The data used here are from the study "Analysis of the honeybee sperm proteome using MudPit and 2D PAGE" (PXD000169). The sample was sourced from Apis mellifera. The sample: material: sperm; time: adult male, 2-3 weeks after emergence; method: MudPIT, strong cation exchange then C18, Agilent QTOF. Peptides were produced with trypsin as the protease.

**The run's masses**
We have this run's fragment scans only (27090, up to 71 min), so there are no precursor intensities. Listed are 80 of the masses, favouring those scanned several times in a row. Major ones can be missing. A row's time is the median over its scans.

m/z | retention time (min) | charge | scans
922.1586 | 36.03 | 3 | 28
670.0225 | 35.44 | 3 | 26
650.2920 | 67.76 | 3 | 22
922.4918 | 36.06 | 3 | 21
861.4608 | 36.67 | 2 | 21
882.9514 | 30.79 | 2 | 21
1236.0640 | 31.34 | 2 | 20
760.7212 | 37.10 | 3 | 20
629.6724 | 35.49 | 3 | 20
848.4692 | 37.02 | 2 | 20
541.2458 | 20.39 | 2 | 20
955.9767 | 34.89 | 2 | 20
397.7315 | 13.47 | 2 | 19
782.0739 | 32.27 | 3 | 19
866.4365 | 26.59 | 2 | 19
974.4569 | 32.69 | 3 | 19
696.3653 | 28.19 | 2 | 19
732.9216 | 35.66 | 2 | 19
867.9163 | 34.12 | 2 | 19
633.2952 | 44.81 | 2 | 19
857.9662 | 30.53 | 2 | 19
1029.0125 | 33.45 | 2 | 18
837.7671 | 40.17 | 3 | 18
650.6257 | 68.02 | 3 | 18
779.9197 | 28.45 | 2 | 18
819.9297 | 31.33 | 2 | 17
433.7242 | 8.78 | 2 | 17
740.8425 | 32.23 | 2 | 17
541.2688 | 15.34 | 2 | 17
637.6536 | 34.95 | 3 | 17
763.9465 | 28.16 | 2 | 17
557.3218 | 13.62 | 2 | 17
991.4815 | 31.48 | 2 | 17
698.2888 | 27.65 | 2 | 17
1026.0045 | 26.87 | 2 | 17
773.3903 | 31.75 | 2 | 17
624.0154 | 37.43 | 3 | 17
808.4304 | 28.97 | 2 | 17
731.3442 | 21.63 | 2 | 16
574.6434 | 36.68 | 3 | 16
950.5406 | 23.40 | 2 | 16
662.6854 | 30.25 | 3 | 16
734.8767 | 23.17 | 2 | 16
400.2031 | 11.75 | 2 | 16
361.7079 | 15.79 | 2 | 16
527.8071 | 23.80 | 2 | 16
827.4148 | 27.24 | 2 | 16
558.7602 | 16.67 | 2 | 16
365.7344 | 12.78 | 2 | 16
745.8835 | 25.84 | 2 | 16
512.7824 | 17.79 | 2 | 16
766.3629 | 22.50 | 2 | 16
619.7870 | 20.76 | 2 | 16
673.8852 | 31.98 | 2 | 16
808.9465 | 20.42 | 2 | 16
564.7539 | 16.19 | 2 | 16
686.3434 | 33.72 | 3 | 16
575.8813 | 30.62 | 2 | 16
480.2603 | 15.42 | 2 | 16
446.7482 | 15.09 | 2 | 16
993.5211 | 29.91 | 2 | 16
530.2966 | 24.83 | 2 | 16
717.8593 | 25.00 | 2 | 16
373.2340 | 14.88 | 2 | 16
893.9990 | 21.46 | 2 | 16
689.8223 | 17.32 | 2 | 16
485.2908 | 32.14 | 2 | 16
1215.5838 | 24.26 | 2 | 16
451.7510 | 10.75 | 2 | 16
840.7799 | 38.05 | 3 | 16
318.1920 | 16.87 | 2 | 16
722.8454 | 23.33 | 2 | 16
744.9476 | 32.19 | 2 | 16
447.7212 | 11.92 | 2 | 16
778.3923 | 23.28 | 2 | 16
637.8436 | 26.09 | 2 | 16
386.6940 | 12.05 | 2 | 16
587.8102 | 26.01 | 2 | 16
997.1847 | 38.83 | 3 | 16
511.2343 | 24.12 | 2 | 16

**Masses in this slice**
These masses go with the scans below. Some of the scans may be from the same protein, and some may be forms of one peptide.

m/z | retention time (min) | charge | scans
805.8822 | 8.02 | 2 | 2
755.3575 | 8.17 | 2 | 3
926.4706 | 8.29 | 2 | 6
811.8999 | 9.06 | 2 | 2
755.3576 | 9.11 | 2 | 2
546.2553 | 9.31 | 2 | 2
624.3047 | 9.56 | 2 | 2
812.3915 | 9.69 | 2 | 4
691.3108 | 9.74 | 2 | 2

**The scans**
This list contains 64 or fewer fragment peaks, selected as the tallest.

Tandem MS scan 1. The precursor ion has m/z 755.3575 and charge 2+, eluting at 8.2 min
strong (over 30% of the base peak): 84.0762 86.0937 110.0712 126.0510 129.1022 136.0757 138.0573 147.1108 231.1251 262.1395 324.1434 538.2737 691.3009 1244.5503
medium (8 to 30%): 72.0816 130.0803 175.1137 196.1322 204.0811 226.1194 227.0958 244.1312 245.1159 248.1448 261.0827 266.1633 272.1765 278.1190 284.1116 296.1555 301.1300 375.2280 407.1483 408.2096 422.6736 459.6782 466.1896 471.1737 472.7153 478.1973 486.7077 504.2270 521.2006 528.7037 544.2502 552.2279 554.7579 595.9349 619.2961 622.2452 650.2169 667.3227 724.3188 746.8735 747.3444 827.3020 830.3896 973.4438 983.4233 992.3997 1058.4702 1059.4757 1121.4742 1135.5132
Proposed peptides:
#1 KHWNNYEYIDK (99%)
From: Multiple inositol polyphosphate phosphatase 1 (100578307, A0A7M7G9X0)
Assignments: 86.0937: immonium L/I, 110.0712: immonium H, 129.1022: y1-H2O, 130.0803: y1-NH3, 136.0757: immonium Y, 147.1108: y1, 244.1312: y2-H2O, 245.1159: y2-NH3, 248.1448: b2-H2O, 262.1395: y2, 266.1633: b2, 301.1300: internal-WN, 324.1434: internal-HW, 375.2280: y3, 407.1483: internal-NYE, 472.7153: y7(2+), 478.1973: b7-NH3(2+), 486.7077: b7(2+), 521.2006: internal-NNYE, 538.2737: y4, 552.2279: internal-HWNN, 667.3227: y5, 691.3009: y10(2+), 746.8735: prec-NH3(2+), 830.3896: y6, 1058.4702: y8, 1059.4757: y8 isotope, 1135.5132: b8, 1244.5503: y9

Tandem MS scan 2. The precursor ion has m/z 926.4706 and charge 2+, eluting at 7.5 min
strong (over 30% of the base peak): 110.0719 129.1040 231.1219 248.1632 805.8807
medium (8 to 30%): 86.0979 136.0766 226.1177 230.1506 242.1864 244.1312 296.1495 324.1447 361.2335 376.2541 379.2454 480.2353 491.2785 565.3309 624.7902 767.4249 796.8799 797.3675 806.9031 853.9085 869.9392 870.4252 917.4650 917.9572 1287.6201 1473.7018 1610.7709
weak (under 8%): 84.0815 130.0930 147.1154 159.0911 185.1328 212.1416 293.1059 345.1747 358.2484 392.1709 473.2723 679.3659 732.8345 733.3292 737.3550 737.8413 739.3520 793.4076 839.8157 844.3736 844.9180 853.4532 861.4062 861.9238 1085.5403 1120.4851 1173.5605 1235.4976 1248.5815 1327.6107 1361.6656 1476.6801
Proposed peptides:
#1 IKHWNNYEYIDKTK (99%)
From: Multiple inositol polyphosphate phosphatase 1 (100578307, A0A7M7G9X0)
Assignments: 84.0815: immonium K-NH3, 86.0979: immonium L/I, 110.0719: immonium H, 129.1040: y1-H2O, 136.0766: immonium Y, 147.1154: y1, 159.0911: immonium W, 230.1506: y2-H2O, 242.1864: b2, 244.1312: internal-DK, 248.1632: y2, 296.1495: internal-HW-CO, 324.1447: internal-HW, 345.1747: internal-DKT, 358.2484: y3-H2O, 361.2335: b3-H2O, 376.2541: y3, 379.2454: b3, 473.2723: y4-H2O, 491.2785: y4, 565.3309: b4, 624.7902: b9(2+), 679.3659: b5, 737.3550: y11(2+), 767.4249: y6, 793.4076: b6, 796.8799: y12-H2O(2+), 797.3675: y12-NH3(2+), 805.8807: y12(2+), 844.9180: b13-NH3(2+), 861.4062: y13-NH3(2+), 869.9392: y13(2+), 917.4650: prec-H2O(2+), 917.9572: prec-NH3(2+), 1085.5403: b8, 1173.5605: y9, 1248.5815: b9, 1287.6201: y10, 1361.6656: b10, 1473.7018: y11, 1476.6801: b11, 1610.7709: y12

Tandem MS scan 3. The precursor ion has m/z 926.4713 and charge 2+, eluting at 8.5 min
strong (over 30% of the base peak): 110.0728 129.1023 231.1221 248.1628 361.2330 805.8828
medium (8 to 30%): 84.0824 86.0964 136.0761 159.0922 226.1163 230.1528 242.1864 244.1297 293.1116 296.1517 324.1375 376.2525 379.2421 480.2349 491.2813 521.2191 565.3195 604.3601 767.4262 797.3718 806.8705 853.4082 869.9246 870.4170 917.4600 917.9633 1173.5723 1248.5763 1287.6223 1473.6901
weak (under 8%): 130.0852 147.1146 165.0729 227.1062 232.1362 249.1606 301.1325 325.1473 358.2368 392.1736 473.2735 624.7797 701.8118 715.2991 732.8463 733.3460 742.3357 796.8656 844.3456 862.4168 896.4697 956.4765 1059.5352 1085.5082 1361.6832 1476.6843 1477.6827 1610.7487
The same precursor as scan 2. Shared peaks include scan 2's y4, y6, y9, y10, y11, y12, y12(2+) and y13(2+).
Proposed peptides:
#1 IKHWNNYEYIDKTK (99%)
From: Multiple inositol polyphosphate phosphatase 1 (100578307, A0A7M7G9X0)
Assignments: 84.0824: immonium K-NH3, 86.0964: immonium L/I, 110.0728: immonium H, 129.1023: y1-H2O, 130.0852: y1-NH3, 136.0761: immonium Y, 147.1146: y1, 159.0922: immonium W, 230.1528: y2-H2O, 242.1864: b2, 244.1297: internal-DK, 248.1628: y2, 293.1116: internal-YE, 301.1325: internal-WN, 358.2368: y3-H2O, 361.2330: b3-H2O, 376.2525: y3, 379.2421: b3, 392.1736: internal-YID, 473.2735: y4-H2O, 491.2813: y4, 521.2191: internal-EYID, 565.3195: b4, 604.3601: y5, 624.7797: b9(2+), 767.4262: y6, 796.8656: y12-H2O(2+), 797.3718: y12-NH3(2+), 805.8828: y12(2+), 853.4082: b13(2+), 869.9246: y13(2+), 870.4170: y13(2+) isotope, 896.4697: y7, 917.4600: prec-H2O(2+), 917.9633: prec-NH3(2+), 956.4765: b7, 1059.5352: y8, 1085.5082: b8, 1173.5723: y9, 1248.5763: b9, 1287.6223: y10, 1361.6832: b10, 1473.6901: y11, 1476.6843: b11, 1477.6827: b11 isotope, 1610.7487: y12

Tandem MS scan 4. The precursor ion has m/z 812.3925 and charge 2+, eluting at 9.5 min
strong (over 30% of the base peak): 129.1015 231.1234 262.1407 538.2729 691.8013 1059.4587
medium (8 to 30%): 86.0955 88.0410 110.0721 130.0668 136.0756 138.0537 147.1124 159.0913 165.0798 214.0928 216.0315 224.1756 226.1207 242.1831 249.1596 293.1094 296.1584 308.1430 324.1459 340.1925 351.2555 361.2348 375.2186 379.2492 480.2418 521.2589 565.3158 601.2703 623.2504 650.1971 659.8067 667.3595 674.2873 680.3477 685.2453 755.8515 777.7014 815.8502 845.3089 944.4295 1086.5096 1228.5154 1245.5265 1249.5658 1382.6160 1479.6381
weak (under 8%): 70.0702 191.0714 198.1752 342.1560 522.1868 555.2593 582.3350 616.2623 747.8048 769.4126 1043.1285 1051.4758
Compared with scan 1, the neutral mass is about 114.07 Da heavier. Recurring here: that scan's y1, y2, y3 and y4. Shifted by that mass: that scan's b8 to 1249.5658 (b9 here).
Proposed peptides:
#1 IKHWN[Deamidated]NYEYIDK (98%)
From: Multiple inositol polyphosphate phosphatase 1 (100578307, A0A7M7G9X0)
Assignments: 86.0955: immonium L/I, 88.0410: immonium D, 110.0721: immonium H, 129.1015: y1-H2O, 136.0756: immonium Y, 147.1124: y1, 159.0913: immonium W, 224.1756: b2-H2O, 242.1831: b2, 262.1407: y2, 293.1094: internal-YE, 324.1459: internal-HW, 351.2555: a3, 361.2348: b3-H2O, 375.2186: y3, 379.2492: b3, 521.2589: y4-NH3, 522.1868: internal-N[Deamidated]NYE, 538.2729: y4, 565.3158: b4, 616.2623: b9-H2O(2+), 623.2504: y9(2+), 680.3477: b5, 691.8013: y10(2+), 755.8515: y11(2+), 944.4295: y7, 1059.4587: y8, 1086.5096: b8, 1228.5154: y9-NH3, 1245.5265: y9, 1249.5658: b9, 1382.6160: y10

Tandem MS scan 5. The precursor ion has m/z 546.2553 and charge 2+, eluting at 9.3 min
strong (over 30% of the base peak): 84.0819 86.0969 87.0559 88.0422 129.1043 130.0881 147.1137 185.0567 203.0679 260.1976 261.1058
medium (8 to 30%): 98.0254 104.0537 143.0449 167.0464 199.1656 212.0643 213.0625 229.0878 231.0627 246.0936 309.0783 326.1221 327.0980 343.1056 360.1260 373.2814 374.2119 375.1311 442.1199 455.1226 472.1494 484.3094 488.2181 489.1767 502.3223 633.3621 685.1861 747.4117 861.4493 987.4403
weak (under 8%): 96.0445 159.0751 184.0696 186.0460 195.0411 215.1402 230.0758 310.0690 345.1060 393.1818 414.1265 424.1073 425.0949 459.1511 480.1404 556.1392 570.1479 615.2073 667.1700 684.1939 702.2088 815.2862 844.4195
Proposed peptides:
#1 DDNNMEIIK (99%)
From: Multiple inositol polyphosphate phosphatase 1 (100578307, A0A7M7G9X0)
Assignments: 84.0819: immonium K-NH3, 86.0969: immonium L/I, 87.0559: immonium N, 88.0422: a1, 104.0537: immonium M, 129.1043: y1-H2O, 130.0881: y1-NH3, 147.1137: y1, 203.0679: a2, 230.0758: internal-DN, 231.0627: b2, 246.0936: internal-NM, 260.1976: y2, 327.0980: b3-H2O, 345.1060: b3, 373.2814: y3, 374.2119: y6(2+), 375.1311: internal-NME, 442.1199: b4-NH3, 459.1511: b4, 484.3094: y4-H2O, 488.2181: internal-NMEI, 489.1767: internal-NNME, 502.3223: y4, 633.3621: y5, 702.2088: b6-NH3, 747.4117: y6, 815.2862: b7-NH3, 844.4195: y7-NH3, 861.4493: y7

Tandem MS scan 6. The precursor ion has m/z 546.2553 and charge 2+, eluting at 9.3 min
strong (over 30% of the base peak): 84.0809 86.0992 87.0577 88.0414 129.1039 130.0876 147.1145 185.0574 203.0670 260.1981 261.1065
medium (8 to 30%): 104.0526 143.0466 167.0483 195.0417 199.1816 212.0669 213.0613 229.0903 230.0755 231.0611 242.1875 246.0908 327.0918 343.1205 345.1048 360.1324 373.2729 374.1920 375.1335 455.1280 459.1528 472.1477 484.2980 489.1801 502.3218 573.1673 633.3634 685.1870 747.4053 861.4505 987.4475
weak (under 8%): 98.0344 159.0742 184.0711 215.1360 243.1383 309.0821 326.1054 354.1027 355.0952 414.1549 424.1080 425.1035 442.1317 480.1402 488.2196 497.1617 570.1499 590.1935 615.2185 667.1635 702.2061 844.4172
The same precursor as scan 5 and at about the same time. Recurring here: scan 5's b4, y1, y2, y3, y4, y5, y6 and y7.
Proposed peptides:
#1 DDNNMEIIK (99%)
From: Multiple inositol polyphosphate phosphatase 1 (100578307, A0A7M7G9X0)
Assignments: 84.0809: immonium K-NH3, 86.0992: immonium L/I, 87.0577: immonium N, 88.0414: a1, 104.0526: immonium M, 129.1039: y1-H2O, 130.0876: y1-NH3, 147.1145: y1, 203.0670: a2, 215.1360: internal-EI-CO, 229.0903: internal-NN, 230.0755: internal-DN, 231.0611: b2, 242.1875: y2-H2O, 243.1383: internal-EI, 246.0908: internal-NM, 260.1981: y2, 327.0918: b3-H2O, 345.1048: b3, 360.1324: internal-NNM, 373.2729: y3, 375.1335: internal-NME, 442.1317: b4-NH3, 459.1528: b4, 488.2196: internal-NMEI, 489.1801: internal-NNME, 502.3218: y4, 573.1673: b5-NH3, 590.1935: b5, 633.3634: y5, 702.2061: b6-NH3, 747.4053: y6, 844.4172: y7-NH3, 861.4505: y7

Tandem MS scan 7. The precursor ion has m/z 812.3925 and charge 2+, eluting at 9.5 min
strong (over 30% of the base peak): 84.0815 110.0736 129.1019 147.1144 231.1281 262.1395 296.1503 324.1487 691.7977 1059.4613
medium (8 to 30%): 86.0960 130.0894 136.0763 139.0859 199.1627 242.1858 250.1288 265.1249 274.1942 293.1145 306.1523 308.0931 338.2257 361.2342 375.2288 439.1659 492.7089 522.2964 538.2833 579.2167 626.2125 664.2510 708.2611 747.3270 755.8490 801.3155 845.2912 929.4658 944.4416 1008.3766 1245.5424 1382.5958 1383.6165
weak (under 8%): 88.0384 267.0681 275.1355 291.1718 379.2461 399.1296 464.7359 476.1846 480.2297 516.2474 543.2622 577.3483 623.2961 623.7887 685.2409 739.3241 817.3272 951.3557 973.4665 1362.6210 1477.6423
The same precursor as scan 4 and at about the same time. Recurring here: scan 4's y3, y4, y7, y8, y9, y10, y10(2+) and y11(2+).
Proposed peptides:
#1 IKHWN[Deamidated]NYEYIDK (90%)
#2 IKHWNN[Deamidated]YEYIDK (5%)
From: Multiple inositol polyphosphate phosphatase 1 (100578307, A0A7M7G9X0)
Assignments, taking the likeliest candidate: 84.0815: immonium K-NH3, 86.0960: immonium L/I, 88.0384: immonium D, 110.0736: immonium H, 129.1019: y1-H2O, 130.0894: y1-NH3, 136.0763: immonium Y, 147.1144: y1, 242.1858: b2, 262.1395: y2, 293.1145: internal-YE, 296.1503: internal-HW-CO, 324.1487: internal-HW, 361.2342: b3-H2O, 375.2288: y3, 379.2461: b3, 439.1659: internal-HWN[Deamidated], 538.2833: y4, 579.2167: internal-WN[Deamidated]NY, 623.2961: y9(2+), 623.7887: y9(2+) isotope, 691.7977: y10(2+), 739.3241: b11(2+), 747.3270: y11-NH3(2+), 755.8490: y11(2+), 944.4416: y7, 1059.4613: y8, 1245.5424: y9, 1362.6210: b10, 1382.5958: y10, 1383.6165: y10 isotope, 1477.6423: b11

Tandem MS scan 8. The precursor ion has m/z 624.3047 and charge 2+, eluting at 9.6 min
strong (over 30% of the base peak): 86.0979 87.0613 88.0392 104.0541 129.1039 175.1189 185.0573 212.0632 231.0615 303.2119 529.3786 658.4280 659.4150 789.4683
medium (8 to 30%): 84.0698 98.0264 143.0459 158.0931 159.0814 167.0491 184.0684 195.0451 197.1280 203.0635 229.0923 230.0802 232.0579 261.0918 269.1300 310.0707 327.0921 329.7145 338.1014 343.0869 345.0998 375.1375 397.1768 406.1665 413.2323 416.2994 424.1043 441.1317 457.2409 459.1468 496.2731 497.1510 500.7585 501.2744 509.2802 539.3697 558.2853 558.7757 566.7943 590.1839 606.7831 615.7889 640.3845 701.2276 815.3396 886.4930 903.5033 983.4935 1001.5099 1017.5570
Compared with scan 5, the neutral mass is about 156.10 Da heavier. Recurring here: that scan's b2, b3 and b4. Shifted by that mass: that scan's y1 to 303.2119 (y2 here), y2 to 416.2994 (y3 here), y3 to 529.3786 (y4 here), y4 to 658.4280 (y5 here), y5 to 789.4683 (y6 here).
Proposed peptides:
#1 DDNNMEIIKR (99%)
From: Multiple inositol polyphosphate phosphatase 1 (100578307, A0A7M7G9X0)
Assignments: 86.0979: immonium L/I, 88.0392: a1, 104.0541: immonium M, 158.0931: y1-NH3, 175.1189: y1, 203.0635: a2, 229.0923: internal-NN, 230.0802: internal-DN, 231.0615: b2, 261.0918: internal-ME, 303.2119: y2, 327.0921: b3-H2O, 329.7145: y5(2+), 345.0998: b3, 375.1375: internal-NME, 416.2994: y3, 441.1317: b4-H2O, 459.1468: b4, 500.7585: y8-NH3(2+), 509.2802: y8(2+), 529.3786: y4, 558.2853: y9-NH3(2+), 566.7943: y9(2+), 590.1839: b5, 615.7889: prec-NH3(2+), 658.4280: y5, 701.2276: b6-H2O, 789.4683: y6, 886.4930: y7-NH3, 903.5033: y7, 1017.5570: y8

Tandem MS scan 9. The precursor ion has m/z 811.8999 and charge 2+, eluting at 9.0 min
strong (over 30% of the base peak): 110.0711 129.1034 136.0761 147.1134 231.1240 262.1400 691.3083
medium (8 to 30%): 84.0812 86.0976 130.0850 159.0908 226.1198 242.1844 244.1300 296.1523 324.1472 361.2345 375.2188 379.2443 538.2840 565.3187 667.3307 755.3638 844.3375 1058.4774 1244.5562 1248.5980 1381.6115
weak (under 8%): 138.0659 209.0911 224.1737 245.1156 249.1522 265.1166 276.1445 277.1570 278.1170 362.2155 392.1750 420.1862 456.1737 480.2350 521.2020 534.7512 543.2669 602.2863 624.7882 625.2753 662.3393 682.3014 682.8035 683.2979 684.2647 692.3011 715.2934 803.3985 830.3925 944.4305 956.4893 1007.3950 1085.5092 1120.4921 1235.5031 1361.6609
Against scan 4, this peptide measures about 0.99 Da lighter. The peaks in common include scan 4's b2, b3, b4, y1, y2, y3, y4 and y7. Shifted by that mass: that scan's b8 to 1085.5092, b9 to 1248.5980, y8 to 1058.4774, y9 to 1244.5562, y10 to 1381.6115.
Proposed peptides:
#1 IKHWNNYEYIDK (99%)
From: Multiple inositol polyphosphate phosphatase 1 (100578307, A0A7M7G9X0)
Assignments: 84.0812: immonium K-NH3, 86.0976: immonium L/I, 110.0711: immonium H, 129.1034: y1-H2O, 130.0850: y1-NH3, 136.0761: immonium Y, 147.1134: y1, 159.0908: immonium W, 224.1737: b2-H2O, 242.1844: b2, 244.1300: y2-H2O, 245.1156: y2-NH3, 262.1400: y2, 277.1570: internal-YI, 278.1170: internal-NY, 296.1523: internal-HW-CO, 324.1472: internal-HW, 361.2345: b3-H2O, 362.2155: b3-NH3, 375.2188: y3, 379.2443: b3, 392.1750: internal-YID, 456.1737: internal-YEY, 521.2020: internal-NNYE, 534.7512: b8-NH3(2+), 538.2840: y4, 543.2669: b8(2+), 565.3187: b4, 624.7882: b9(2+), 662.3393: b5-NH3, 667.3307: y5, 682.3014: y10-H2O(2+), 682.8035: y10-NH3(2+), 683.2979: y10-NH3(2+) isotope, 691.3083: y10(2+), 755.3638: y11(2+), 803.3985: prec-NH3(2+), 830.3925: y6, 944.4305: y7, 956.4893: b7, 1058.4774: y8, 1085.5092: b8, 1244.5562: y9, 1248.5980: b9, 1361.6609: b10, 1381.6115: y10

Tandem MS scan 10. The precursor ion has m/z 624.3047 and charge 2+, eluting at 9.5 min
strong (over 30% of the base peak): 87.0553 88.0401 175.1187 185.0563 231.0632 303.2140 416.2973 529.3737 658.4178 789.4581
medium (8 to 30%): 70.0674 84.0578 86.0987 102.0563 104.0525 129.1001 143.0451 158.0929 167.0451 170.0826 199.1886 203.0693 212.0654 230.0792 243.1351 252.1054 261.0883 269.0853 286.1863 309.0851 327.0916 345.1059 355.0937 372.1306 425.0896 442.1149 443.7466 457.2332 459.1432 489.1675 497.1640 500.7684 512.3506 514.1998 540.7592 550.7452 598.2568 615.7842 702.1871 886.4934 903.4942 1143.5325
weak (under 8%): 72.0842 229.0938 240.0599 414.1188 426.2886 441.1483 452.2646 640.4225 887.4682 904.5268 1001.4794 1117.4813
The same precursor as scan 8 and at about the same time. Shared peaks include scan 8's b4, y1, y2, y3, y4, y5, y6 and y7.
Proposed peptides:
#1 DDNNMEIIKR (99%)
From: Multiple inositol polyphosphate phosphatase 1 (100578307, A0A7M7G9X0)
Assignments: 86.0987: immonium L/I, 87.0553: immonium N, 88.0401: a1, 102.0563: immonium E, 104.0525: immonium M, 158.0929: y1-NH3, 175.1187: y1, 203.0693: a2, 229.0938: internal-NN, 230.0792: internal-DN, 231.0632: b2, 243.1351: internal-EI, 261.0883: internal-ME, 286.1863: y2-NH3, 303.2140: y2, 327.0916: b3-H2O, 345.1059: b3, 416.2973: y3, 441.1483: b4-H2O, 442.1149: b4-NH3, 443.7466: y7-NH3(2+), 452.2646: y7(2+), 459.1432: b4, 500.7684: y8-NH3(2+), 512.3506: y4-NH3, 529.3737: y4, 615.7842: prec-NH3(2+), 640.4225: y5-H2O, 658.4178: y5, 702.1871: b6-NH3, 789.4581: y6, 886.4934: y7-NH3, 903.4942: y7

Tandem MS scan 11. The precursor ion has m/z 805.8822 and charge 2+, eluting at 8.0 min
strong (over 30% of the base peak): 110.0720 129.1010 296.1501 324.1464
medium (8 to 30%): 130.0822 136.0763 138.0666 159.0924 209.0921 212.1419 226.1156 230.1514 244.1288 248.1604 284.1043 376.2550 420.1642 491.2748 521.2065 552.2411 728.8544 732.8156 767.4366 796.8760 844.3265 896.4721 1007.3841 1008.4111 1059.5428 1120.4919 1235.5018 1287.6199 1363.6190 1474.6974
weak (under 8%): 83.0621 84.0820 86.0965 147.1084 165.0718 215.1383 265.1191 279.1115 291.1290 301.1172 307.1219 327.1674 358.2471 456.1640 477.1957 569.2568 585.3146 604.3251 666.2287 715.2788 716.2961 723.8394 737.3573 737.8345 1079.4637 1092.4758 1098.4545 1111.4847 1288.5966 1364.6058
Against scan 2, the neutral mass is about 241.18 Da lighter. Recurring here: that scan's y2, y3, y4, y6, y10 and y11(2+). Shifted by that mass: scan 2's b4 to 324.1464 (b2 here), b6 to 552.2411 (b4 here), b9 to 1007.3841 (b7 here), b10 to 1120.4919 (b8 here), b11 to 1235.5018 (b9 here).
Proposed peptides:
#1 HWNNYEYIDKTK (99%)
From: Multiple inositol polyphosphate phosphatase 1 (100578307, A0A7M7G9X0)
Assignments: 84.0820: immonium K-NH3, 86.0965: immonium L/I, 110.0720: immonium H, 129.1010: y1-H2O, 130.0822: y1-NH3, 136.0763: immonium Y, 147.1084: y1, 159.0924: immonium W, 230.1514: y2-H2O, 244.1288: internal-DK, 248.1604: y2, 296.1501: a2, 324.1464: b2, 358.2471: y3-H2O, 376.2550: y3, 420.1642: b3-H2O, 491.2748: y4, 521.2065: internal-NNYE, 552.2411: b4, 569.2568: internal-YEYI, 715.2788: b5, 723.8394: b11-H2O(2+), 728.8544: y11-NH3(2+), 732.8156: b11(2+), 737.3573: y11(2+), 767.4366: y6, 796.8760: prec-H2O(2+), 844.3265: b6, 896.4721: y7, 1007.3841: b7, 1059.5428: y8, 1092.4758: a8, 1120.4919: b8, 1235.5018: b9, 1287.6199: y10, 1363.6190: b10, 1364.6058: b10 isotope

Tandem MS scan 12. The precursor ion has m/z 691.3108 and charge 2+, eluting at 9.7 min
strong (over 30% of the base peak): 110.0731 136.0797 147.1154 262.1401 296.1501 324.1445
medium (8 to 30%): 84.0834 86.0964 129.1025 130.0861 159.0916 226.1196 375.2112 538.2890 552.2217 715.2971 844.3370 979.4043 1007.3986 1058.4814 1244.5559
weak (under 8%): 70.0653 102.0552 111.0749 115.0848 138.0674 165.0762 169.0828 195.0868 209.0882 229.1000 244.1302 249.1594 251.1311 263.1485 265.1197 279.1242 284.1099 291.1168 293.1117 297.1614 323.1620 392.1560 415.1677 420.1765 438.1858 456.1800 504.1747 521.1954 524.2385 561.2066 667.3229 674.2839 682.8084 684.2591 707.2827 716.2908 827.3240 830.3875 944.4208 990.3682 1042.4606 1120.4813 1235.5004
Relative to scan 1, the neutral mass is about 128.09 Da lighter. Recurring here: that scan's y1, y2, y5, y6, y8 and y9. Shifted by that mass: that scan's b8 to 1007.3986 (b7 here).
Proposed peptides:
#1 HWNNYEYIDK (99%)
From: Multiple inositol polyphosphate phosphatase 1 (100578307, A0A7M7G9X0)
Assignments: 84.0834: immonium K-NH3, 86.0964: immonium L/I, 102.0552: immonium E, 110.0731: immonium H, 111.0749: immonium H isotope, 129.1025: y1-H2O, 130.0861: y1-NH3, 147.1154: y1, 159.0916: immonium W, 244.1302: y2-H2O, 262.1401: y2, 263.1485: y2 isotope, 265.1197: internal-YE-CO, 293.1117: internal-YE, 296.1501: a2, 324.1445: b2, 375.2112: y3, 392.1560: internal-NNY, 415.1677: internal-WNN, 420.1765: b3-H2O, 438.1858: b3, 456.1800: internal-YEY, 521.1954: internal-NNYE, 524.2385: a4, 538.2890: y4, 552.2217: b4, 667.3229: y5, 682.8084: prec-NH3(2+), 715.2971: b5, 716.2908: b5 isotope, 827.3240: b6-NH3, 830.3875: y6, 844.3370: b6, 944.4208: y7, 979.4043: a7, 990.3682: b7-NH3, 1007.3986: b7, 1058.4814: y8, 1120.4813: b8, 1235.5004: b9, 1244.5559: y9

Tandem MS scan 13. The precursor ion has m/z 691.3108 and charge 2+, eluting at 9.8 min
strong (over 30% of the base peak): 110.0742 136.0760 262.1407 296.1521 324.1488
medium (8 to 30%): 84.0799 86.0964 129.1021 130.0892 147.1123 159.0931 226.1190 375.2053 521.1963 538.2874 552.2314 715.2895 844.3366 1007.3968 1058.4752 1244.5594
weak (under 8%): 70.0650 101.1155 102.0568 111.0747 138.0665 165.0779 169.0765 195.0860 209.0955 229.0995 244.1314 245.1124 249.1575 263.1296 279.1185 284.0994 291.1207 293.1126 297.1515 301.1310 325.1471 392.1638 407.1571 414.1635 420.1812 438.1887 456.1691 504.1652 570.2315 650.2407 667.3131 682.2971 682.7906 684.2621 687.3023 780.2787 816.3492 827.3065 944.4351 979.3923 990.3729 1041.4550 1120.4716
Same precursor as scan 12 and at about the same time. Shared peaks include that scan's b7, b8, y1, y2, y4, y7, y8 and y9.
Proposed peptides:
#1 HWNNYEYIDK (99%)
From: Multiple inositol polyphosphate phosphatase 1 (100578307, A0A7M7G9X0)
Assignments: 84.0799: immonium K-NH3, 86.0964: immonium L/I, 102.0568: immonium E, 110.0742: immonium H, 129.1021: y1-H2O, 130.0892: y1-NH3, 136.0760: immonium Y, 147.1123: y1, 159.0931: immonium W, 244.1314: y2-H2O, 245.1124: y2-NH3, 262.1407: y2, 293.1126: internal-YE, 296.1521: a2, 297.1515: a2 isotope, 301.1310: internal-WN, 324.1488: b2, 325.1471: b2 isotope, 407.1571: internal-NYE, 414.1635: b6-NH3(2+), 420.1812: b3-H2O, 438.1887: b3, 456.1691: internal-YEY, 521.1963: internal-NNYE, 538.2874: y4, 552.2314: b4, 682.2971: prec-H2O(2+), 682.7906: prec-NH3(2+), 687.3023: a5, 715.2895: b5, 816.3492: a6, 827.3065: b6-NH3, 844.3366: b6, 944.4351: y7, 979.3923: a7, 990.3729: b7-NH3, 1007.3968: b7, 1041.4550: y8-NH3, 1058.4752: y8, 1120.4716: b8, 1244.5594: y9

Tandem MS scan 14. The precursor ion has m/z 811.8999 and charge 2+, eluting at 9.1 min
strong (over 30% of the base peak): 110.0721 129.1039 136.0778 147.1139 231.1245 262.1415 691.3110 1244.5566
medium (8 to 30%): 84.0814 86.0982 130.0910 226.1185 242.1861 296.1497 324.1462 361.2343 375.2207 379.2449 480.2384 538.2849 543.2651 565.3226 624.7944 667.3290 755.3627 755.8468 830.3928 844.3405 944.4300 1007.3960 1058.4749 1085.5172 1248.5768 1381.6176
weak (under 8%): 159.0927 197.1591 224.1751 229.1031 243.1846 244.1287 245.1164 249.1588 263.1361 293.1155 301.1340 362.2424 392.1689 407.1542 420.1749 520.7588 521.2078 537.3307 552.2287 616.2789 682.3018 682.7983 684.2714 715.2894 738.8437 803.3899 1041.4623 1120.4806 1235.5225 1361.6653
The same precursor as scan 9 and at about the same time. The peaks in common include scan 9's y5, y6, y7, y8, y9, y10, y10(2+) and y11(2+).
Proposed peptides:
#1 IKHWNNYEYIDK (99%)
From: Multiple inositol polyphosphate phosphatase 1 (100578307, A0A7M7G9X0)
Assignments: 84.0814: immonium K-NH3, 86.0982: immonium L/I, 110.0721: immonium H, 129.1039: y1-H2O, 136.0778: immonium Y, 147.1139: y1, 159.0927: immonium W, 224.1751: b2-H2O, 242.1861: b2, 243.1846: b2 isotope, 244.1287: y2-H2O, 245.1164: y2-NH3, 262.1415: y2, 293.1155: internal-YE, 296.1497: internal-HW-CO, 301.1340: internal-WN, 324.1462: internal-HW, 361.2343: b3-H2O, 362.2424: b3-H2O isotope, 375.2207: y3, 379.2449: b3, 407.1542: internal-NYE, 537.3307: a4, 538.2849: y4, 543.2651: b8(2+), 552.2287: internal-HWNN, 565.3226: b4, 616.2789: b9-NH3(2+), 624.7944: b9(2+), 667.3290: y5, 682.3018: y10-H2O(2+), 682.7983: y10-NH3(2+), 691.3110: y10(2+), 738.8437: b11(2+), 755.3627: y11(2+), 803.3899: prec-NH3(2+), 830.3928: y6, 944.4300: y7, 1041.4623: y8-NH3, 1058.4749: y8, 1085.5172: b8, 1244.5566: y9, 1248.5768: b9, 1361.6653: b10, 1381.6176: y10

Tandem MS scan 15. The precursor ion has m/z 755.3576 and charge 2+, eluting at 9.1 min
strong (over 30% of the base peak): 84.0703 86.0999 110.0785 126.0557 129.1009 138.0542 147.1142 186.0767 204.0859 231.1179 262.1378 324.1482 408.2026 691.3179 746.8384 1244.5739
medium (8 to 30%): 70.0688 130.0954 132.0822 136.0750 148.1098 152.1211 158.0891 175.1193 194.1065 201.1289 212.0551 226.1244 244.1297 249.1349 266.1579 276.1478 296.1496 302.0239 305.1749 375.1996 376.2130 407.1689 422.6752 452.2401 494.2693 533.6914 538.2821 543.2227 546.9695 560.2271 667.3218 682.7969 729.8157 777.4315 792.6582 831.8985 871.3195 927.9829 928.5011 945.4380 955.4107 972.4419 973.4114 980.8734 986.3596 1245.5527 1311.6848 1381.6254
The same precursor as scan 1. Recurring here: that scan's b2, y1, y2, y4, y5 and y9.
Proposed peptides:
#1 KHWNNYEYIDK (99%)
From: Multiple inositol polyphosphate phosphatase 1 (100578307, A0A7M7G9X0)
Assignments: 129.1009: y1-H2O, 136.0750: immonium Y, 147.1142: y1, 244.1297: y2-H2O, 249.1349: b2-NH3, 262.1378: y2, 266.1579: b2, 452.2401: b3, 538.2821: y4, 667.3218: y5, 682.7969: y10-NH3(2+), 691.3179: y10(2+), 746.8384: prec-NH3(2+), 955.4107: b7-NH3, 972.4419: b7, 1244.5739: y9, 1381.6254: y10

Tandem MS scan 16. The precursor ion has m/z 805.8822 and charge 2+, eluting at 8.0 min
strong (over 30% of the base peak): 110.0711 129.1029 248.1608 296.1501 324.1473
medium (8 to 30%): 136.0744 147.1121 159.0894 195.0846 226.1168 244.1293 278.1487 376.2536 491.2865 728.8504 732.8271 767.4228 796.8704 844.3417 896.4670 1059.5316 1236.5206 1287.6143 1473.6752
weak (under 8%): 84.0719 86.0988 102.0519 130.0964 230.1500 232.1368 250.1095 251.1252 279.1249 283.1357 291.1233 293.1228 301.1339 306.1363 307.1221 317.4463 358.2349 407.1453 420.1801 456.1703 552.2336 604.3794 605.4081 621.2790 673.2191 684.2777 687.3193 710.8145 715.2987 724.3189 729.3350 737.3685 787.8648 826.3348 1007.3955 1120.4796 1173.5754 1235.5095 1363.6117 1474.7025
Same precursor as scan 11 and at about the same time. Recurring here: scan 11's y2, y3, y4, y6, y7, y8, y10 and y11(2+).
Proposed peptides:
#1 HWNNYEYIDKTK (99%)
From: Multiple inositol polyphosphate phosphatase 1 (100578307, A0A7M7G9X0)
Assignments: 86.0988: immonium L/I, 102.0519: immonium E, 110.0711: immonium H, 129.1029: y1-H2O, 136.0744: immonium Y, 147.1121: y1, 159.0894: immonium W, 230.1500: y2-H2O, 244.1293: internal-DK, 248.1608: y2, 296.1501: a2, 301.1339: internal-WN, 306.1363: b2-H2O, 324.1473: b2, 358.2349: y3-H2O, 376.2536: y3, 420.1801: b3-H2O, 456.1703: internal-YEY, 491.2865: y4, 552.2336: b4, 604.3794: y5, 715.2987: b5, 724.3189: b11-NH3(2+), 728.8504: y11-NH3(2+), 732.8271: b11(2+), 737.3685: y11(2+), 767.4228: y6, 796.8704: prec-H2O(2+), 826.3348: b6-H2O, 844.3417: b6, 896.4670: y7, 1007.3955: b7, 1059.5316: y8, 1120.4796: b8, 1173.5754: y9, 1235.5095: b9, 1236.5206: b9 isotope, 1287.6143: y10, 1363.6117: b10, 1473.6752: y11, 1474.7025: y11 isotope

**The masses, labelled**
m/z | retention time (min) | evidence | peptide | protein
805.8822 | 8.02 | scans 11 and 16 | HWNNYEYIDKTK | Multiple inositol polyphosphate phosphatase 1 (A0A7M7G9X0)
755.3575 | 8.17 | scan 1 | KHWNNYEYIDK | Multiple inositol polyphosphate phosphatase 1 (A0A7M7G9X0)
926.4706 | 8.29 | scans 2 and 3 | IKHWNNYEYIDKTK | Multiple inositol polyphosphate phosphatase 1 (A0A7M7G9X0)
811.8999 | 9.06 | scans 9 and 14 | IKHWNNYEYIDK | Multiple inositol polyphosphate phosphatase 1 (A0A7M7G9X0)
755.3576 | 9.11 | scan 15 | KHWNNYEYIDK | Multiple inositol polyphosphate phosphatase 1 (A0A7M7G9X0)
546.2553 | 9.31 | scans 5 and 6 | DDNNMEIIK | Multiple inositol polyphosphate phosphatase 1 (A0A7M7G9X0)
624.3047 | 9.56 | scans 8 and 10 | DDNNMEIIKR | Multiple inositol polyphosphate phosphatase 1 (A0A7M7G9X0)
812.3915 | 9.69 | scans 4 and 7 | IKHWN[Deamidated]NYEYIDK | Multiple inositol polyphosphate phosphatase 1 (A0A7M7G9X0)
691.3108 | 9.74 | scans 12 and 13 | HWNNYEYIDK | Multiple inositol polyphosphate phosphatase 1 (A0A7M7G9X0)

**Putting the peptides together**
- Scans 1, 2, 3, 4, 5, 6, 7, 8, 9, 10, 11, 12, 13, 14, 15 and 16: 7 peptides of Multiple inositol polyphosphate phosphatase 1 (100578307, A0A7M7G9X0). These scans cover residues 86-95 and 113-126 of its 446 residues.